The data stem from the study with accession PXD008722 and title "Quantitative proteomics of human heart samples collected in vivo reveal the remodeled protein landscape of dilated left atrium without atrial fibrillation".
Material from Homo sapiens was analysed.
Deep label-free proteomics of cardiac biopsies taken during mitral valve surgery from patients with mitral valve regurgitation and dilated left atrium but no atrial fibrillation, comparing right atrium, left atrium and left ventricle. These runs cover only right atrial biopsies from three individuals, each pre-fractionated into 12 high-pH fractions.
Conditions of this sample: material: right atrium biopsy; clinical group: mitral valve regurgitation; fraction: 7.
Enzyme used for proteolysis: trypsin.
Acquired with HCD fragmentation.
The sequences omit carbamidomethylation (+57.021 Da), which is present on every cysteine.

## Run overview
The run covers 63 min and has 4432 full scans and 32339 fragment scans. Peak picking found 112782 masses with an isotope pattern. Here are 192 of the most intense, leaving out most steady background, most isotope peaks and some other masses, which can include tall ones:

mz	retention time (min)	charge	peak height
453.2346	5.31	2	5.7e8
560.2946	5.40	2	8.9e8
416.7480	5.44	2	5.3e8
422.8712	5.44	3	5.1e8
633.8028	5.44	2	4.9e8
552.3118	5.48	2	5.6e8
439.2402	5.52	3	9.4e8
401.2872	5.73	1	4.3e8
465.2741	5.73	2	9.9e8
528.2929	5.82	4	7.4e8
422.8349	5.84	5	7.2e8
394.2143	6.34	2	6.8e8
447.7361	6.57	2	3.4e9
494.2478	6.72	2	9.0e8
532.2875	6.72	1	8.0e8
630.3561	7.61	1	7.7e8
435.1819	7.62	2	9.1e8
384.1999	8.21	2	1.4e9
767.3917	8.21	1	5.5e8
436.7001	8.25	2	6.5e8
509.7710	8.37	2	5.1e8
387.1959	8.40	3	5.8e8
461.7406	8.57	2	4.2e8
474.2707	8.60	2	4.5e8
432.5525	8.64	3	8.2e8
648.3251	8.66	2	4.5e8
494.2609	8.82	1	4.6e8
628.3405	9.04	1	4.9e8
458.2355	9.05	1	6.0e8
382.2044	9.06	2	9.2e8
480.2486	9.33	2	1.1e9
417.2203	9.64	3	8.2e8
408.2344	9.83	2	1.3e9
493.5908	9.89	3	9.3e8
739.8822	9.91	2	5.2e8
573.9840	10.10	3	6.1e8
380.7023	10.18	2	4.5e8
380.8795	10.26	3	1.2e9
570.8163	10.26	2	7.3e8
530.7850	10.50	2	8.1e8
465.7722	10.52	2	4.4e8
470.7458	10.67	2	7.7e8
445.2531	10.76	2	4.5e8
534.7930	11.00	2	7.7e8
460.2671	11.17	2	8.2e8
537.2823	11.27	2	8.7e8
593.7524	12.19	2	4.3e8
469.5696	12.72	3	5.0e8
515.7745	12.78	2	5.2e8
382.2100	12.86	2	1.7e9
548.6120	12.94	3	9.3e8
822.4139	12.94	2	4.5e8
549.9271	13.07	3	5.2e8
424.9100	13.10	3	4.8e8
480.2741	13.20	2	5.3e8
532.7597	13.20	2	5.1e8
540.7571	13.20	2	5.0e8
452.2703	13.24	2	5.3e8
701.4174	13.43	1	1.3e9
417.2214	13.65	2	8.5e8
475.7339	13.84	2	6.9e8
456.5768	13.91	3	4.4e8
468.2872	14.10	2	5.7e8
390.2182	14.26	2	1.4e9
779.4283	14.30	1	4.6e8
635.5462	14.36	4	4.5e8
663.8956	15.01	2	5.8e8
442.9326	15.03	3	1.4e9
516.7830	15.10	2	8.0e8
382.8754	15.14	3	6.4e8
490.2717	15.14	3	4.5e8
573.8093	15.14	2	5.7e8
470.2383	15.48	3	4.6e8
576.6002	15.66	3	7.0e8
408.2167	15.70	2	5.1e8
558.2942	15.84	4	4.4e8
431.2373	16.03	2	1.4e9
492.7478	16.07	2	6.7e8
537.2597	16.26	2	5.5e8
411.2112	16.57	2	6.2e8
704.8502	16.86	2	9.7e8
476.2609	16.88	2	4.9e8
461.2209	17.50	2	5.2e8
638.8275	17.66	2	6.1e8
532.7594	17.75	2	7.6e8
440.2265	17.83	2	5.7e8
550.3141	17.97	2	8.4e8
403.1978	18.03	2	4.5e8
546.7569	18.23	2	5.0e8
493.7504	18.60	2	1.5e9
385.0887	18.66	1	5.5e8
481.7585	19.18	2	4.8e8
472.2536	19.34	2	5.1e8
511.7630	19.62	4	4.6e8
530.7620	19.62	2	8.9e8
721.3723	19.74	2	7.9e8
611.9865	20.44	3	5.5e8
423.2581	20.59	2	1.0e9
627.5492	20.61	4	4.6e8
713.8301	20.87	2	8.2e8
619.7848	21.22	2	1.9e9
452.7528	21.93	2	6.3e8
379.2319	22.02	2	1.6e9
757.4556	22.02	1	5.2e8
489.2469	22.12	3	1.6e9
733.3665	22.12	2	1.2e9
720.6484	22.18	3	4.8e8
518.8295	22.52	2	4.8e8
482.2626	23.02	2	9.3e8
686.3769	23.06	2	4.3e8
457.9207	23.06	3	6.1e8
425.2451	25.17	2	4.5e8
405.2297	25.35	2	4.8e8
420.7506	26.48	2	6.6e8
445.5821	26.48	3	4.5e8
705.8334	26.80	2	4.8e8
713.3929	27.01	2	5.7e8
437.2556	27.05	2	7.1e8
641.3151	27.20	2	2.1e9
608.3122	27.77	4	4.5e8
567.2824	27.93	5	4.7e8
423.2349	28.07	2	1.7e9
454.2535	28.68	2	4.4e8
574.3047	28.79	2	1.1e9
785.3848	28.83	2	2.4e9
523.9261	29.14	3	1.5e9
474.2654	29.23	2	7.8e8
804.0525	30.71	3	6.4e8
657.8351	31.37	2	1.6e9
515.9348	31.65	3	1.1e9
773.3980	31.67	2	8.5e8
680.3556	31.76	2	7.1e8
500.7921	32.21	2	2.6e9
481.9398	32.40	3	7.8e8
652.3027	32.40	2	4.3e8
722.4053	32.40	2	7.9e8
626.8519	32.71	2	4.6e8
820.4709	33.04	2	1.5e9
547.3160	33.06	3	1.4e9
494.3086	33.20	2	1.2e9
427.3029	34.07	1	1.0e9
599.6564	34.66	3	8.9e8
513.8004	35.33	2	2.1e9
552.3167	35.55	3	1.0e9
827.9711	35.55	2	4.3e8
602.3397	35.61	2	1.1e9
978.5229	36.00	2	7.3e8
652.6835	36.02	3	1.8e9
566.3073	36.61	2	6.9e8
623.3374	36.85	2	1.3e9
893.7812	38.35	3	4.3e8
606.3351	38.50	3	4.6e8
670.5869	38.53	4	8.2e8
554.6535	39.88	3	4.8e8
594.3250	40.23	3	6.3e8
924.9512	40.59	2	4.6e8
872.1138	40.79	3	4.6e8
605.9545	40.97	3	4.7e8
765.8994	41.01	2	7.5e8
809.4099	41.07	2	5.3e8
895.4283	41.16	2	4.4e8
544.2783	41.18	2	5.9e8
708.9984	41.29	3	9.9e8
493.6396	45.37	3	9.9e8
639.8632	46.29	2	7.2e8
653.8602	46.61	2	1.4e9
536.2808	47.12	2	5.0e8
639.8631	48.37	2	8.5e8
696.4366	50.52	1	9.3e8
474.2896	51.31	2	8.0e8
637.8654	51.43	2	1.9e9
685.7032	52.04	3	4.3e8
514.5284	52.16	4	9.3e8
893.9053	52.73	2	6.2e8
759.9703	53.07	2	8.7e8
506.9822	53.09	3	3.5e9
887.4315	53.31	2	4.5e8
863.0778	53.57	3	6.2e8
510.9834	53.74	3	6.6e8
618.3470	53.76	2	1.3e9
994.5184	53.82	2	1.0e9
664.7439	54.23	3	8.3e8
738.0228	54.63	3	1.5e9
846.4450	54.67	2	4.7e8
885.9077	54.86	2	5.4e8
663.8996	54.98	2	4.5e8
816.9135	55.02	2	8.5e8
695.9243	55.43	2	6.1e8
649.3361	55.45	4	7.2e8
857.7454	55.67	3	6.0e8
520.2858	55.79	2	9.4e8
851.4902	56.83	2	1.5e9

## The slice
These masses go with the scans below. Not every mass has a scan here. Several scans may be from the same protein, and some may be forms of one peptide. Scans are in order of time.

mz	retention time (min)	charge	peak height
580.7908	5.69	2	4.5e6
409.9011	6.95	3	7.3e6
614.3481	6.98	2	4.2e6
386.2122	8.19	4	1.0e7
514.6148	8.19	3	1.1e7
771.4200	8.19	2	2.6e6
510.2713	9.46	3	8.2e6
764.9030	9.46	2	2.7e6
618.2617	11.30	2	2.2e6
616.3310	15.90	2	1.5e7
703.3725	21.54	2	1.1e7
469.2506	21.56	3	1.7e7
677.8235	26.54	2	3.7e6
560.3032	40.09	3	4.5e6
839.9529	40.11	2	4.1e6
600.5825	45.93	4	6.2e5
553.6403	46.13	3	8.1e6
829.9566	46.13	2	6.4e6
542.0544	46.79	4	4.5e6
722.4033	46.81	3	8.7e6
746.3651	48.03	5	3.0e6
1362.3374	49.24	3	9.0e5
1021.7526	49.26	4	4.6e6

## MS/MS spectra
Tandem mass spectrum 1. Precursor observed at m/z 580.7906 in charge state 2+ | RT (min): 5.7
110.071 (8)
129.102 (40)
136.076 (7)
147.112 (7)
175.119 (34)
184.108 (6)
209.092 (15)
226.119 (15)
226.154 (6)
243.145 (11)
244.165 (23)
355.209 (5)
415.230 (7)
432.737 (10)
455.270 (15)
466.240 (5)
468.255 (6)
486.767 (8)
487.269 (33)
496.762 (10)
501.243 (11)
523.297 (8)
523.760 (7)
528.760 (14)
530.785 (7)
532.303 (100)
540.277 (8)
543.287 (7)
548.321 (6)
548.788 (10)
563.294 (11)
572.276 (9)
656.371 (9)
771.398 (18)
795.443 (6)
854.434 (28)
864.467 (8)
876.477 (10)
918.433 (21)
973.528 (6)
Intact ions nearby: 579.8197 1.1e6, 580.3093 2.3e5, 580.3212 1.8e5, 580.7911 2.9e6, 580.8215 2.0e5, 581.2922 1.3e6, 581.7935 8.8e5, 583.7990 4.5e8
What each peak is: 147.112 (y1); 244.165 (y2); 415.230 (y4); 543.287 (y5); 656.371 (y6); 771.398 (y7); 918.433 (y8); 243.145 (b2); 129.102 (y1-H2O); 226.154 (y2-H2O); 854.434 (y8-CH4SO); 226.119 (b2-NH3); 548.788 (parent-CH4SO^2); 572.276 (parent-NH3^2)
Match: NKM(ox)DIQGNPK, 99%
Protein: Myosin-binding protein H-like (MYBPHL, A2RUH7)

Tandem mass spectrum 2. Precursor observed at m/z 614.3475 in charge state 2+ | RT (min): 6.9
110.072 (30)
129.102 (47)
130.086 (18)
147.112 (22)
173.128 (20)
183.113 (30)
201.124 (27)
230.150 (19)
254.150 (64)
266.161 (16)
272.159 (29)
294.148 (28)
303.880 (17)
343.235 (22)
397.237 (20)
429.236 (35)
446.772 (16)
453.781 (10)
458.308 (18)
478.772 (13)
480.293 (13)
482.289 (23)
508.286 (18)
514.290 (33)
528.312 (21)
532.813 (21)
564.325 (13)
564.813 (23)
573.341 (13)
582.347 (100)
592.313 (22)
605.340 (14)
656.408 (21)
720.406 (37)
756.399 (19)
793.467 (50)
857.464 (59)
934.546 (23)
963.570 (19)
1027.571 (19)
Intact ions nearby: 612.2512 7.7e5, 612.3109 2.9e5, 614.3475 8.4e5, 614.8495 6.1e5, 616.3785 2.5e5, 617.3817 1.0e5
What each peak is: 147.112 (y1); 294.148 (y2); 592.313 (y5); 720.406 (y6); 857.464 (y7); 429.236 (y7^2); 478.772 (y8^2); 1027.571 (y9); 514.290 (y9^2); 564.813 (y10^2); 201.124 (b2); 272.159 (b3); 508.286 (b5); 934.546 (b9); 129.102 (y1-H2O); 130.086 (y1-NH3); 230.150 (y2-CH4SO); 343.235 (y3-CH4SO); 528.312 (y5-CH4SO); 656.408 (y6-CH4SO); 793.467 (y7-CH4SO); 397.237 (y7-CH4SO^2); 446.772 (y8-CH4SO^2); 963.570 (y9-CH4SO); 482.289 (y9-CH4SO^2); 532.813 (y10-CH4SO^2); 183.113 (b2-H2O); 254.150 (b3-H2O); 173.128 (a2); 480.293 (a5); 582.347 (parent-CH4SO^2); 605.340 (parent-H2O^2); 266.161 (int. HK); 110.072 (Imm-H)
Match: VTAVHKANIM(ox)K, 99%
Protein: Isocitrate dehydrogenase [NAD] subunit beta, mitochondrial (IDH3B, O43837) (or a close relative)

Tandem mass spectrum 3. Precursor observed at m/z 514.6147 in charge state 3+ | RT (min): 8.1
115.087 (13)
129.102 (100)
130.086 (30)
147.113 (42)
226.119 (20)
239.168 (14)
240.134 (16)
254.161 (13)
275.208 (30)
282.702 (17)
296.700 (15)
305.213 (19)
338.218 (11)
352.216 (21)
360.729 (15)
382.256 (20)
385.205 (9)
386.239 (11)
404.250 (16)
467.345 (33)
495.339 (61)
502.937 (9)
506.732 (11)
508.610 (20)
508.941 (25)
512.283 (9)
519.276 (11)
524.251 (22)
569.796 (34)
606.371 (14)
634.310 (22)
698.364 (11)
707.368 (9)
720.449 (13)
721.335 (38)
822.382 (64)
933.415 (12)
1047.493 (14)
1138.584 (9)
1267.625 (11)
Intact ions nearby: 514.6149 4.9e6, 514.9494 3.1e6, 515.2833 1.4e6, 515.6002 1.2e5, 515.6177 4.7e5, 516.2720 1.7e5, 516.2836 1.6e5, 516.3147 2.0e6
What each peak is: 147.113 (y1); 275.208 (y2); 404.250 (y3); 519.276 (y4); 721.335 (y6); 822.382 (y7); 1047.493 (y9); 524.251 (y9^2); 254.161 (b2); 382.256 (b3); 495.339 (b4); 296.700 (b5^2); 720.449 (b6); 360.729 (b6^2); 512.283 (b9^2); 1138.584 (b10); 569.796 (b10^2); 1267.625 (b11); 698.364 (b12^2); 129.102 (y1-H2O); 130.086 (y1-NH3); 386.239 (y3-H2O); 933.415 (y8-NH3); 239.168 (b4-H2O^2); 352.216 (b6-NH3^2); 467.345 (a4); 508.610 (parent-H2O^3); 508.941 (parent-NH3^3); 226.119 (int. PQ)
Match: RPKLPQTSDDEKK, 99%
Protein: SRA stem-loop-interacting RNA-binding protein, mitochondrial (SLIRP, Q9GZT3)

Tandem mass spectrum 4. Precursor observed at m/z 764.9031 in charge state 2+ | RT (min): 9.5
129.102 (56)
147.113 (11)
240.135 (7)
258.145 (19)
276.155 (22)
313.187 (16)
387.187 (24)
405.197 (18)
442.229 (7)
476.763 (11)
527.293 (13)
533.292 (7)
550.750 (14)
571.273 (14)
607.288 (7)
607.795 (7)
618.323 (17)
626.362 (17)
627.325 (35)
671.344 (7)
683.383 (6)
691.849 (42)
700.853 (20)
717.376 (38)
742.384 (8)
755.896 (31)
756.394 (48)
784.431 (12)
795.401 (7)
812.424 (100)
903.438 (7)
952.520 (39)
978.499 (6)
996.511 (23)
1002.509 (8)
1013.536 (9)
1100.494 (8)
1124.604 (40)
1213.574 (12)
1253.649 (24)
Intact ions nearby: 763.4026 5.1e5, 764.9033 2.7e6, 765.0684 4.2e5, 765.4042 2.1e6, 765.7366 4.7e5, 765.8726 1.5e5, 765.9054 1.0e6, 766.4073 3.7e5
What each peak is: 147.113 (y1); 276.155 (y2); 405.197 (y3); 533.292 (y4); 717.376 (y6); 903.438 (y8); 1002.509 (y9); 527.293 (b4); 626.362 (b5); 683.383 (b6); 812.424 (b7); 996.511 (b9); 1124.604 (b10); 1253.649 (b11); 627.325 (b11^2); 691.849 (b12^2); 129.102 (y1-H2O); 258.145 (y2-H2O); 387.187 (y3-H2O); 795.401 (b7-NH3); 978.499 (b9-H2O); 618.323 (b11-H2O^2); 784.431 (a7); 755.896 (parent-H2O^2); 756.394 (parent-NH3^2); 313.187 (int. PSK); 442.229 (int. EPSK); 571.273 (int. PSKEE)
Match: RIQEVGEPSKEEK, 99%
Protein: Translocation protein SEC62 (SEC62, Q99442)

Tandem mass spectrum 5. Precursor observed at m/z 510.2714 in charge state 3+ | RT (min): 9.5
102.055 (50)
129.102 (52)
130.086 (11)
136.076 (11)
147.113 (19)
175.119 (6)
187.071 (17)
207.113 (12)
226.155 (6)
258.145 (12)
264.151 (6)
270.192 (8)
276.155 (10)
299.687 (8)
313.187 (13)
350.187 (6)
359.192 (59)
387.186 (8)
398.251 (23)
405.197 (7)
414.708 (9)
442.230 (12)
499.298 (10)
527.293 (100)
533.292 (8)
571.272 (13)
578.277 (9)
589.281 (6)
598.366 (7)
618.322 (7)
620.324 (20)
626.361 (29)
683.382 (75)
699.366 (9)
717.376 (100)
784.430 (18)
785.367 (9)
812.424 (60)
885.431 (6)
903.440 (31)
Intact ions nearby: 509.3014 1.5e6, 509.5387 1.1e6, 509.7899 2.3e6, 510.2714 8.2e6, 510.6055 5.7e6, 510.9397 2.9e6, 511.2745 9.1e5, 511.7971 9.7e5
The same neutral mass as scan 4, in a different charge state and at about the same time. The peaks in common include scan 4's b6, b7, y1, y2, y3, y4, y6 and y8.
What each peak is: 147.113 (y1); 276.155 (y2); 405.197 (y3); 533.292 (y4); 620.324 (y5); 717.376 (y6); 359.192 (y6^2); 903.440 (y8); 270.192 (b2); 398.251 (b3); 527.293 (b4); 264.151 (b4^2); 626.361 (b5); 683.382 (b6); 812.424 (b7); 129.102 (y1-H2O); 130.086 (y1-NH3); 258.145 (y2-H2O); 387.186 (y3-H2O); 699.366 (y6-H2O); 350.187 (y6-H2O^2); 414.708 (y7-H2O^2); 885.431 (y8-H2O); 618.322 (b11-H2O^2); 499.298 (a4); 598.366 (a5); 784.430 (a7); 187.071 (int. GE); 313.187 (int. PSK); 442.230 (int. EPSK); 571.272 (int. PSKEE); 102.055 (Imm-E)
Match: RIQEVGEPSKEEK, 99%
Protein: Translocation protein SEC62 (SEC62, Q99442)

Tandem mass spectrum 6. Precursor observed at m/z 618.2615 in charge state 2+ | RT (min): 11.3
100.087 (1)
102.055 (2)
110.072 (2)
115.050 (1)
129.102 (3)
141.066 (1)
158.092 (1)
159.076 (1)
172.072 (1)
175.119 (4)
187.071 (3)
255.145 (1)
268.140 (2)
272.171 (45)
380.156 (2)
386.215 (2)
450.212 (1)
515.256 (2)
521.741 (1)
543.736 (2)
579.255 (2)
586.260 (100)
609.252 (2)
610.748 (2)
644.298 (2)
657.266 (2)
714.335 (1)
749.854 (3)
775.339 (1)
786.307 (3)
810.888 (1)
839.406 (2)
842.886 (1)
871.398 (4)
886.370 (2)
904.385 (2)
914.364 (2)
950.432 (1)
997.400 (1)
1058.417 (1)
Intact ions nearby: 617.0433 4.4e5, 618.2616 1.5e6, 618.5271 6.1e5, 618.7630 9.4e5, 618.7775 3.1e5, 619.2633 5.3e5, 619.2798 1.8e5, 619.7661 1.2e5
What each peak is: 175.119 (y1); 450.212 (y3); 579.255 (y4); 268.140 (b2); 657.266 (b5); 786.307 (b6); 914.364 (b7); 158.092 (y1-NH3); 386.215 (y3-CH4SO); 515.256 (y4-CH4SO); 644.298 (y5-CH4SO); 775.339 (y6-CH4SO); 904.385 (y7-CH4SO); 380.156 (b3-NH3); 997.400 (b8-CH4SO); 886.370 (a7); 586.260 (parent-CH4SO^2); 609.252 (parent-H2O^2); 102.055 (Imm-E)
Match: (pyro)-QREMEEQM(ox)R, 90%
Protein: Splicing factor, proline- and glutamine-rich (SFPQ, P23246)

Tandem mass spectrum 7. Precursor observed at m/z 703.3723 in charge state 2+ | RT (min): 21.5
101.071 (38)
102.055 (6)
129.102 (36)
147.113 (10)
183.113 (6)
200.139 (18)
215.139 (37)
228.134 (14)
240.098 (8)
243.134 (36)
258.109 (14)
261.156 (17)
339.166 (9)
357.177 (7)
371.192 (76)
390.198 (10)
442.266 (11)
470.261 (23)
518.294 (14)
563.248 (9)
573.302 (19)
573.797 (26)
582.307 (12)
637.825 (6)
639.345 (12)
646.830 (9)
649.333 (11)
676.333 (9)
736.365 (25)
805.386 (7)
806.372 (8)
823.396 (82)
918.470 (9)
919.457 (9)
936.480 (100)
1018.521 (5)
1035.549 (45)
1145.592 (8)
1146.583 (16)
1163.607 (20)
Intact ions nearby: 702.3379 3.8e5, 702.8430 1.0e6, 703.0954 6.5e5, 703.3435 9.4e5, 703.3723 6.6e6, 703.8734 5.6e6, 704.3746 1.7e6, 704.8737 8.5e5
What each peak is: 147.113 (y1); 261.156 (y2); 390.198 (y3); 518.294 (y4); 649.333 (y5); 736.365 (y6); 823.396 (y7); 936.480 (y8); 1035.549 (y9); 1163.607 (y10); 582.307 (y10^2); 646.830 (y11^2); 243.134 (b2); 371.192 (b3); 470.261 (b4); 1145.592 (b10); 573.302 (b10^2); 129.102 (y1-H2O); 805.386 (y7-H2O); 806.372 (y7-NH3); 918.470 (y8-H2O); 919.457 (y8-NH3); 1018.521 (y9-NH3); 1146.583 (y10-NH3); 573.797 (y10-NH3^2); 637.825 (y11-H2O^2); 215.139 (a2); 442.266 (a4); 200.139 (int. QV-CO); 228.134 (int. QV); 240.098 (int. EQ-H2O); 258.109 (int. EQ); 339.166 (int. EQV-H2O); 357.177 (int. EQV); 101.071 (Imm-Q); 102.055 (Imm-E)
Match: LEQVLSSMKENK, 99%
Protein: Isocitrate dehydrogenase [NAD] subunit beta, mitochondrial (IDH3B, O43837)

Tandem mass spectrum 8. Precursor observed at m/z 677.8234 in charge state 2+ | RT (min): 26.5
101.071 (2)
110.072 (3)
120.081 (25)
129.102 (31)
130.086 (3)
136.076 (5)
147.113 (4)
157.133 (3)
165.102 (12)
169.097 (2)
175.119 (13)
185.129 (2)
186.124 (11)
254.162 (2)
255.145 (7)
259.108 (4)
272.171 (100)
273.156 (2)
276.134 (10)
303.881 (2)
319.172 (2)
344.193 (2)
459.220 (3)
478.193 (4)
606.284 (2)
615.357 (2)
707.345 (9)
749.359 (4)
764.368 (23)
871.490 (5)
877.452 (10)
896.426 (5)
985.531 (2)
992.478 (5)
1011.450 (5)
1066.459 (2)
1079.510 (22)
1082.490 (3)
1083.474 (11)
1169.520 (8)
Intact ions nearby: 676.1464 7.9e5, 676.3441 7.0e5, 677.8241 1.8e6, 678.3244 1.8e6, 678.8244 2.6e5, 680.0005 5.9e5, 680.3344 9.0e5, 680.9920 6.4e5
What each peak is: 175.119 (y1); 272.171 (y2); 749.359 (y6); 896.426 (y7); 1011.450 (y8); 1082.490 (y9); 1169.520 (y10); 186.124 (b2); 273.156 (b3); 344.193 (b4); 459.220 (b5); 606.284 (b6); 1083.474 (b10); 254.162 (y2-H2O); 169.097 (b2-NH3); 255.145 (b3-H2O); 478.193 (int. DFTN); 120.081 (Imm-F)
Match: GKSADFTNFDPR, 99%
Protein: Carbonic anhydrase 2 (CA2, P00918)

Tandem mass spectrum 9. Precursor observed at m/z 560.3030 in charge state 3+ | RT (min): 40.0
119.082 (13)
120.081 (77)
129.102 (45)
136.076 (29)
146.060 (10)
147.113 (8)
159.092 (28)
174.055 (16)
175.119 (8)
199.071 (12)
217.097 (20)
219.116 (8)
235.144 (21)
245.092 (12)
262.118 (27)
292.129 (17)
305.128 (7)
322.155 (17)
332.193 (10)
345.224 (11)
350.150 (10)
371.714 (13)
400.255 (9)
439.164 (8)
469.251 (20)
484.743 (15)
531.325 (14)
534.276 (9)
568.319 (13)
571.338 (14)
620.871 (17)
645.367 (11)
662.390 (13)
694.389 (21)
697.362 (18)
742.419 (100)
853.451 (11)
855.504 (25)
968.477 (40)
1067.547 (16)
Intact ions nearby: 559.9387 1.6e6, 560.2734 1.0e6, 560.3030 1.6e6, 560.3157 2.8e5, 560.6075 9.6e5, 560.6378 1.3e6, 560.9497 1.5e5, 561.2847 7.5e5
What each peak is: 175.119 (y1); 345.224 (y3); 531.325 (y5); 645.367 (y6); 742.419 (y7); 371.714 (y7^2); 855.504 (y8); 571.338 (y11^2); 620.871 (y12^2); 694.389 (y13^2); 292.129 (b2); 439.164 (b3); 662.390 (y13-CH4SO^2); 400.255 (int. GTKL); 159.092 (Imm-W)
Match: TW(kyn)M(ox)VGTKLPNSVLGR, 90%
Protein: EH domain-containing protein 2 (EHD2, Q9NZN4)

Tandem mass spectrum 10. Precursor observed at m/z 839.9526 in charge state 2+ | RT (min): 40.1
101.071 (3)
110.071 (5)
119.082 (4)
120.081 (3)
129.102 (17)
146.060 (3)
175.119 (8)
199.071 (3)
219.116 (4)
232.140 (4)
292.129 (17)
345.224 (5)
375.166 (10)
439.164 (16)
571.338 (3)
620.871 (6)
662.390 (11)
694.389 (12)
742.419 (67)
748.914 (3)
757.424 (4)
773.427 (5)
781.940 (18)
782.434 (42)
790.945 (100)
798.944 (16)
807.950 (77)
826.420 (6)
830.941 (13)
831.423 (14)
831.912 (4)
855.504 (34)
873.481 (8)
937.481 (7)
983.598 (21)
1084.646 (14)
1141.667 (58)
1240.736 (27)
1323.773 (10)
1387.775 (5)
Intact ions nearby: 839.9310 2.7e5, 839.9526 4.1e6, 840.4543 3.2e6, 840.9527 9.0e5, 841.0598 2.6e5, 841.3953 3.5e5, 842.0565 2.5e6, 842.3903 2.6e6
Same neutral mass as scan 9, at another charge and at about the same time. Shared peaks include that scan's b3, y1, y3, y7, y8, y11^2, y12^2 and y13^2.
What each peak is: 175.119 (y1); 232.140 (y2); 345.224 (y3); 742.419 (y7); 855.504 (y8); 983.598 (y9); 1084.646 (y10); 1141.667 (y11); 571.338 (y11^2); 1240.736 (y12); 620.871 (y12^2); 1387.775 (y13); 694.389 (y13^2); 292.129 (b2); 439.164 (b3); 937.481 (b8); 1323.773 (y13-CH4SO); 662.390 (y13-CH4SO^2); 375.166 (b3-CH4SO); 873.481 (b8-CH4SO); 807.950 (parent-CH4SO^2); 830.941 (parent-H2O^2)
Match: TW(kyn)M(ox)VGTKLPNSVLGR, 90%
Protein: EH domain-containing protein 2 (EHD2, Q9NZN4)

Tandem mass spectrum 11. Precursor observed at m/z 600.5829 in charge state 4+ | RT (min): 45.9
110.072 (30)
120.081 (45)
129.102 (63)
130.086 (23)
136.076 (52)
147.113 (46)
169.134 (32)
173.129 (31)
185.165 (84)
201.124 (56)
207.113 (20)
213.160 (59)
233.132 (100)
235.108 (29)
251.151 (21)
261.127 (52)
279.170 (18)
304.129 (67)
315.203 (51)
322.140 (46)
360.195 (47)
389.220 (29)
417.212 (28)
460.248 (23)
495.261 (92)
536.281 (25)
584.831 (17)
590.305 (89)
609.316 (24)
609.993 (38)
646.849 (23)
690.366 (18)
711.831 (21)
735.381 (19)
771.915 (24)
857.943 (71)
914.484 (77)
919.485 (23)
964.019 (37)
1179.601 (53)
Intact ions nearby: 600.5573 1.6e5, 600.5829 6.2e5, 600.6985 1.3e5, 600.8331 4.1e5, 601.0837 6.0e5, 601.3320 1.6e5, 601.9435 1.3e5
What each peak is: 147.113 (y1); 315.203 (y3); 1179.601 (y10); 590.305 (y10^2); 646.849 (y11^2); 771.915 (y13^2); 857.943 (y15^2); 914.484 (y16^2); 609.993 (y16^3); 964.019 (y17^2); 261.127 (b2); 360.195 (b3); 129.102 (y1-H2O); 130.086 (y1-NH3); 201.124 (y2-NH3); 233.132 (a2); 185.165 (int. LV-CO); 213.160 (int. LV); 251.151 (int. LH); 110.072 (Imm-H)
Match: M(ox)LVLVLGDLHIPHRCNSLPAK, 99%
Protein: Vacuolar protein sorting-associated protein 29 (VPS29, Q9UBQ0)

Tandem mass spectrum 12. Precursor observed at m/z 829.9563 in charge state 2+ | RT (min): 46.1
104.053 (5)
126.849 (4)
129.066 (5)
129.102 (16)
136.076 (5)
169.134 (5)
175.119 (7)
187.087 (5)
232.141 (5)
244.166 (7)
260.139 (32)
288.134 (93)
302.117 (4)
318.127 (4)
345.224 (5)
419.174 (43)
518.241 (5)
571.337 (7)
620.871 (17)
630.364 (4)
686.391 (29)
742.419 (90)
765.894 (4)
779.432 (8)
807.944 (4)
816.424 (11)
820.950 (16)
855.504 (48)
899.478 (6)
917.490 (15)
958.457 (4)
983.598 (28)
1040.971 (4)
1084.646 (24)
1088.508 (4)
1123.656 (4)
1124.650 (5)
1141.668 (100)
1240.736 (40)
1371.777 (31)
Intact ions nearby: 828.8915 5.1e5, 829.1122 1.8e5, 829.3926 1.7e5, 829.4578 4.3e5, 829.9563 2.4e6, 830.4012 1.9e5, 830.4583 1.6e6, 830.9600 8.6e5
Relative to scan 9, the neutral mass is about 19.99 Da lighter. Recurring here: scan 9's y1, y3, y7, y8, y11^2 and y12^2. Moved by the same mass: that scan's b3 to 419.174.
What each peak is: 175.119 (y1); 232.141 (y2); 345.224 (y3); 742.419 (y7); 855.504 (y8); 983.598 (y9); 1084.646 (y10); 1141.668 (y11); 571.337 (y11^2); 1240.736 (y12); 620.871 (y12^2); 1371.777 (y13); 686.391 (y13^2); 779.432 (y14^2); 288.134 (b2); 419.174 (b3); 518.241 (b4); 917.490 (b8); 1123.656 (y11-H2O); 1124.650 (y11-NH3); 899.478 (b8-H2O); 260.139 (a2); 820.950 (parent-H2O^2); 318.127 (int. WM); 104.053 (Imm-M)
Match: TWMVGTKLPNSVLGR, 99%
Protein: EH domain-containing protein 2 (EHD2, Q9NZN4)

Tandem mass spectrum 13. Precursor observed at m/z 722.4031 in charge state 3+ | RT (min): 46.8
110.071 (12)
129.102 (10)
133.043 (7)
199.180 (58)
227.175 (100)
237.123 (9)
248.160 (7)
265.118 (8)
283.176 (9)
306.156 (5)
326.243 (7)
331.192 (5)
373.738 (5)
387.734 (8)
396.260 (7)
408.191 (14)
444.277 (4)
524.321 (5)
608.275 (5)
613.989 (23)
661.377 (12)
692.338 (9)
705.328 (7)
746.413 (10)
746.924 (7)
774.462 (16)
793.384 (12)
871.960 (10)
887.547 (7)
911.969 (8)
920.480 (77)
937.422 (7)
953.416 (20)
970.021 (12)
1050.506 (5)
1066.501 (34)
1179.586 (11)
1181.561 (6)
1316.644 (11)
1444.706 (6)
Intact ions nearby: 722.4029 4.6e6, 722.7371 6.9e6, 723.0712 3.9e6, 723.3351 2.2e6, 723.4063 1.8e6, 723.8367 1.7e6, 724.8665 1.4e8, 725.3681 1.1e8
What each peak is: 248.160 (y2); 408.191 (y3); 692.338 (y6); 793.384 (y7); 953.416 (y8); 1066.501 (y9); 1179.586 (y10); 1316.644 (y11); 1444.706 (y12); 871.960 (y15^2); 920.480 (y16^2); 613.989 (y16^3); 970.021 (y17^2); 227.175 (b2); 326.243 (b3); 129.102 (y1-H2O); 911.969 (y16-NH3^2); 199.180 (a2); 283.176 (int. PGK); 396.260 (int. PGKI); 524.321 (int. PGKIQ); 661.377 (int. PGKIQH); 110.071 (Imm-H); 133.043 (Imm-C(cam))
Match: LLVPGKIQHILCTGNLCTK, 99%
Protein: Vacuolar protein sorting-associated protein 29 (VPS29, Q9UBQ0)

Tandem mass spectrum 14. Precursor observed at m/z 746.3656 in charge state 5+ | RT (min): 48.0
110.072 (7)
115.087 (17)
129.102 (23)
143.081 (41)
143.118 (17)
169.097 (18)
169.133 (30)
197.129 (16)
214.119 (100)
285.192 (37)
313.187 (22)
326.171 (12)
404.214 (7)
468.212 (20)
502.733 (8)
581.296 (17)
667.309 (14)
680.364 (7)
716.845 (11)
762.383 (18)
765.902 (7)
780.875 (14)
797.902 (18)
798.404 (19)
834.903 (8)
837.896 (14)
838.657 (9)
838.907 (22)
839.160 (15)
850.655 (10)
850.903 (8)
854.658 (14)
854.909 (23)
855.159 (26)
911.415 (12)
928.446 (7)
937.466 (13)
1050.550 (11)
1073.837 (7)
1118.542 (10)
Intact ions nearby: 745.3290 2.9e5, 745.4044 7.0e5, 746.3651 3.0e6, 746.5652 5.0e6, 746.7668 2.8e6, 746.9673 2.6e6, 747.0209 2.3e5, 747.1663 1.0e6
What each peak is: 468.212 (y4); 581.296 (y5); 680.364 (y6); 937.466 (y8); 1050.550 (y9); 762.383 (y13^2); 797.902 (y14^2); 928.446 (y16^2); 1073.837 (y27^3); 143.081 (b2); 214.119 (b3); 313.187 (b4); 129.102 (y1-H2O); 404.214 (y4-CH4SO); 765.902 (y14-CH4SO^2); 115.087 (a2); 285.192 (a4); 169.133 (int. VP-CO); 197.129 (int. VP); 326.171 (int. PVE); 110.072 (Imm-H); 798.404 (y14^2 isotope)
Match: AAAVPVEFQEHHLSEVQNM(ox)ASEEKLEQVLSSM(ox)K, 90%
Protein: Isocitrate dehydrogenase [NAD] subunit beta, mitochondrial (IDH3B, O43837)

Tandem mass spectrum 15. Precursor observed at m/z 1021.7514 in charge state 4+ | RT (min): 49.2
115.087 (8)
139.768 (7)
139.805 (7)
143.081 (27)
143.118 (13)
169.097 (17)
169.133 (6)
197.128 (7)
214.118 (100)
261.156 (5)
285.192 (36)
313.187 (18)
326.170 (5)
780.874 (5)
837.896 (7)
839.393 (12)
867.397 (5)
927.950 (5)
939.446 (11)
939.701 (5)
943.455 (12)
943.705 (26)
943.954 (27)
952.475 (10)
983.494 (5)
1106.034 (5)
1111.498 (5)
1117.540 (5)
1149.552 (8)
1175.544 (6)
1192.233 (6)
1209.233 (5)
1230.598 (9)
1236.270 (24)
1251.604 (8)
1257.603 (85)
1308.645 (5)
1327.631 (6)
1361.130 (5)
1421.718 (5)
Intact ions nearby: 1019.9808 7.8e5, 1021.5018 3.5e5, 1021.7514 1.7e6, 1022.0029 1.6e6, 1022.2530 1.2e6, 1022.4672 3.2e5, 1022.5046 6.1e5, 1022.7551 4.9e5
What each peak is: 261.156 (y2); 839.393 (y7); 952.475 (y8); 1308.645 (y11); 1421.718 (y12); 983.494 (y17^2); 1106.034 (y19^2); 1327.631 (y23^2); 1192.233 (y30^3); 1257.603 (y32^3); 143.081 (b2); 214.118 (b3); 313.187 (b4); 115.087 (a2); 285.192 (a4); 169.133 (int. VP-CO); 197.128 (int. VP); 326.170 (int. PVE)
Match: AAAVPVEFQEHHLSEVQNMASEEKLEQVLSSM(ox)KENK picked at isotope +1, 90%
Protein: Isocitrate dehydrogenase [NAD] subunit beta, mitochondrial (IDH3B, O43837)

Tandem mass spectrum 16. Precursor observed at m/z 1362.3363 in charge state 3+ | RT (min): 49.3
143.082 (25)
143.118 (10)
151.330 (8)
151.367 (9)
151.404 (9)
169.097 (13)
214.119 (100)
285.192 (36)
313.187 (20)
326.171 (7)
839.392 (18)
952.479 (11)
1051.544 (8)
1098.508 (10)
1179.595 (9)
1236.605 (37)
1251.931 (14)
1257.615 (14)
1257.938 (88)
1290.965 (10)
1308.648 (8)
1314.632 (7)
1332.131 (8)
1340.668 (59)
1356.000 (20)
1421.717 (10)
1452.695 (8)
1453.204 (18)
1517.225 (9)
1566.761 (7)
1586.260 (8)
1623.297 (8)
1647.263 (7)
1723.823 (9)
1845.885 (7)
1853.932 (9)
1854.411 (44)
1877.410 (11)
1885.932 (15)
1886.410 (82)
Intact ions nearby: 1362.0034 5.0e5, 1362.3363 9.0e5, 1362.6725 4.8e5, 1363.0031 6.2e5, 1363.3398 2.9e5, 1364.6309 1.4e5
What each peak is: 839.392 (y7); 952.479 (y8); 1051.544 (y9); 1308.648 (y11); 1421.717 (y12); 1586.260 (y27^2); 1723.823 (y29^2); 1886.410 (y32^2); 1290.965 (y33^3); 1314.632 (y34^3); 143.082 (b2); 214.119 (b3); 313.187 (b4); 1179.595 (b11); 1332.131 (b24^2); 1453.204 (b26^2); 1517.225 (b27^2); 1566.761 (b28^2); 1623.297 (b29^2); 1854.411 (y32-CH4SO^2); 1877.410 (y32-H2O^2); 285.192 (a4); 1340.668 (parent-CH4SO^3); 1356.000 (parent-H2O^3); 326.171 (int. PVE)
Match: AAAVPVEFQEHHLSEVQN(deam)MASEEKLEQVLSSM(ox)KENK picked at isotope +1, 45% / AAAVPVEFQEHHLSEVQNMASEEKLEQVLSSM(ox)KENK picked at isotope +2, 20% / AAAVPVEFQEHHLSEVQ(deam)NMASEEKLEQVLSSM(ox)KENK picked at isotope +1, 15% / something unlisted, 20%
A deamidated peptide is hard to tell from a heavier isotope of the unmodified one.
Protein: Isocitrate dehydrogenase [NAD] subunit beta, mitochondrial (IDH3B, O43837)

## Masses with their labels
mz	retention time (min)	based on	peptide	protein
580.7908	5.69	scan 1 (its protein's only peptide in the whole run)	NKM(ox)DIQGNPK	MYBPHL (rests on one peptide)
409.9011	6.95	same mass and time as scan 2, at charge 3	VTAVHKANIM(ox)K	IDH3B (or a close relative)
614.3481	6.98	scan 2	VTAVHKANIM(ox)K	IDH3B (or a close relative)
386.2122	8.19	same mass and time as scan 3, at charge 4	RPKLPQTSDDEKK	SLIRP
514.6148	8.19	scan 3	RPKLPQTSDDEKK	SLIRP
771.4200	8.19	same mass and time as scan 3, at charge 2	RPKLPQTSDDEKK	SLIRP
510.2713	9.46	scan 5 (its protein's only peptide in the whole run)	RIQEVGEPSKEEK	SEC62 (rests on one peptide)
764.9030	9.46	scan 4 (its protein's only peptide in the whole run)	RIQEVGEPSKEEK	SEC62 (rests on one peptide)
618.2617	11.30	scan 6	(pyro)-QREMEEQM(ox)R	SFPQ
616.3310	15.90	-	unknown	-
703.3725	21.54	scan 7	LEQVLSSMKENK	IDH3B
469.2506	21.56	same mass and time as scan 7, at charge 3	LEQVLSSMKENK	IDH3B
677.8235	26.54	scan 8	GKSADFTNFDPR	CA2
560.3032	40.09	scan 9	TW(kyn)M(ox)VGTKLPNSVLGR	EHD2
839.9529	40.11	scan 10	TW(kyn)M(ox)VGTKLPNSVLGR	EHD2
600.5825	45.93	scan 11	M(ox)LVLVLGDLHIPHRCNSLPAK	VPS29
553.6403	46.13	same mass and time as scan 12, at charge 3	TWMVGTKLPNSVLGR	EHD2
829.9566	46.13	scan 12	TWMVGTKLPNSVLGR	EHD2
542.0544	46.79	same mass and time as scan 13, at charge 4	LLVPGKIQHILCTGNLCTK	VPS29
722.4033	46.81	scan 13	LLVPGKIQHILCTGNLCTK	VPS29
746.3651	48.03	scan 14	AAAVPVEFQEHHLSEVQNM(ox)ASEEKLEQVLSSM(ox)K	IDH3B
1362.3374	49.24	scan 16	AAAVPVEFQEHHLSEVQN(deam)MASEEKLEQVLSSM(ox)KENK picked at isotope +1 (uncertain)	IDH3B
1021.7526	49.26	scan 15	AAAVPVEFQEHHLSEVQNMASEEKLEQVLSSM(ox)KENK picked at isotope +1	IDH3B

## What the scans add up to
- Scans 2, 7, 14, 15 and 16: 4 peptides of Isocitrate dehydrogenase [NAD] subunit beta, mitochondrial (IDH3B, O43837). These scans cover residues 73-108 and 213-223 of its 385 residues. 1 of the peptides could also come from a close relative.
- Scans 11 and 13: 2 peptides of Vacuolar protein sorting-associated protein 29 (VPS29, Q9UBQ0). These scans cover residues 1-21 and 25-43 of its 182 residues.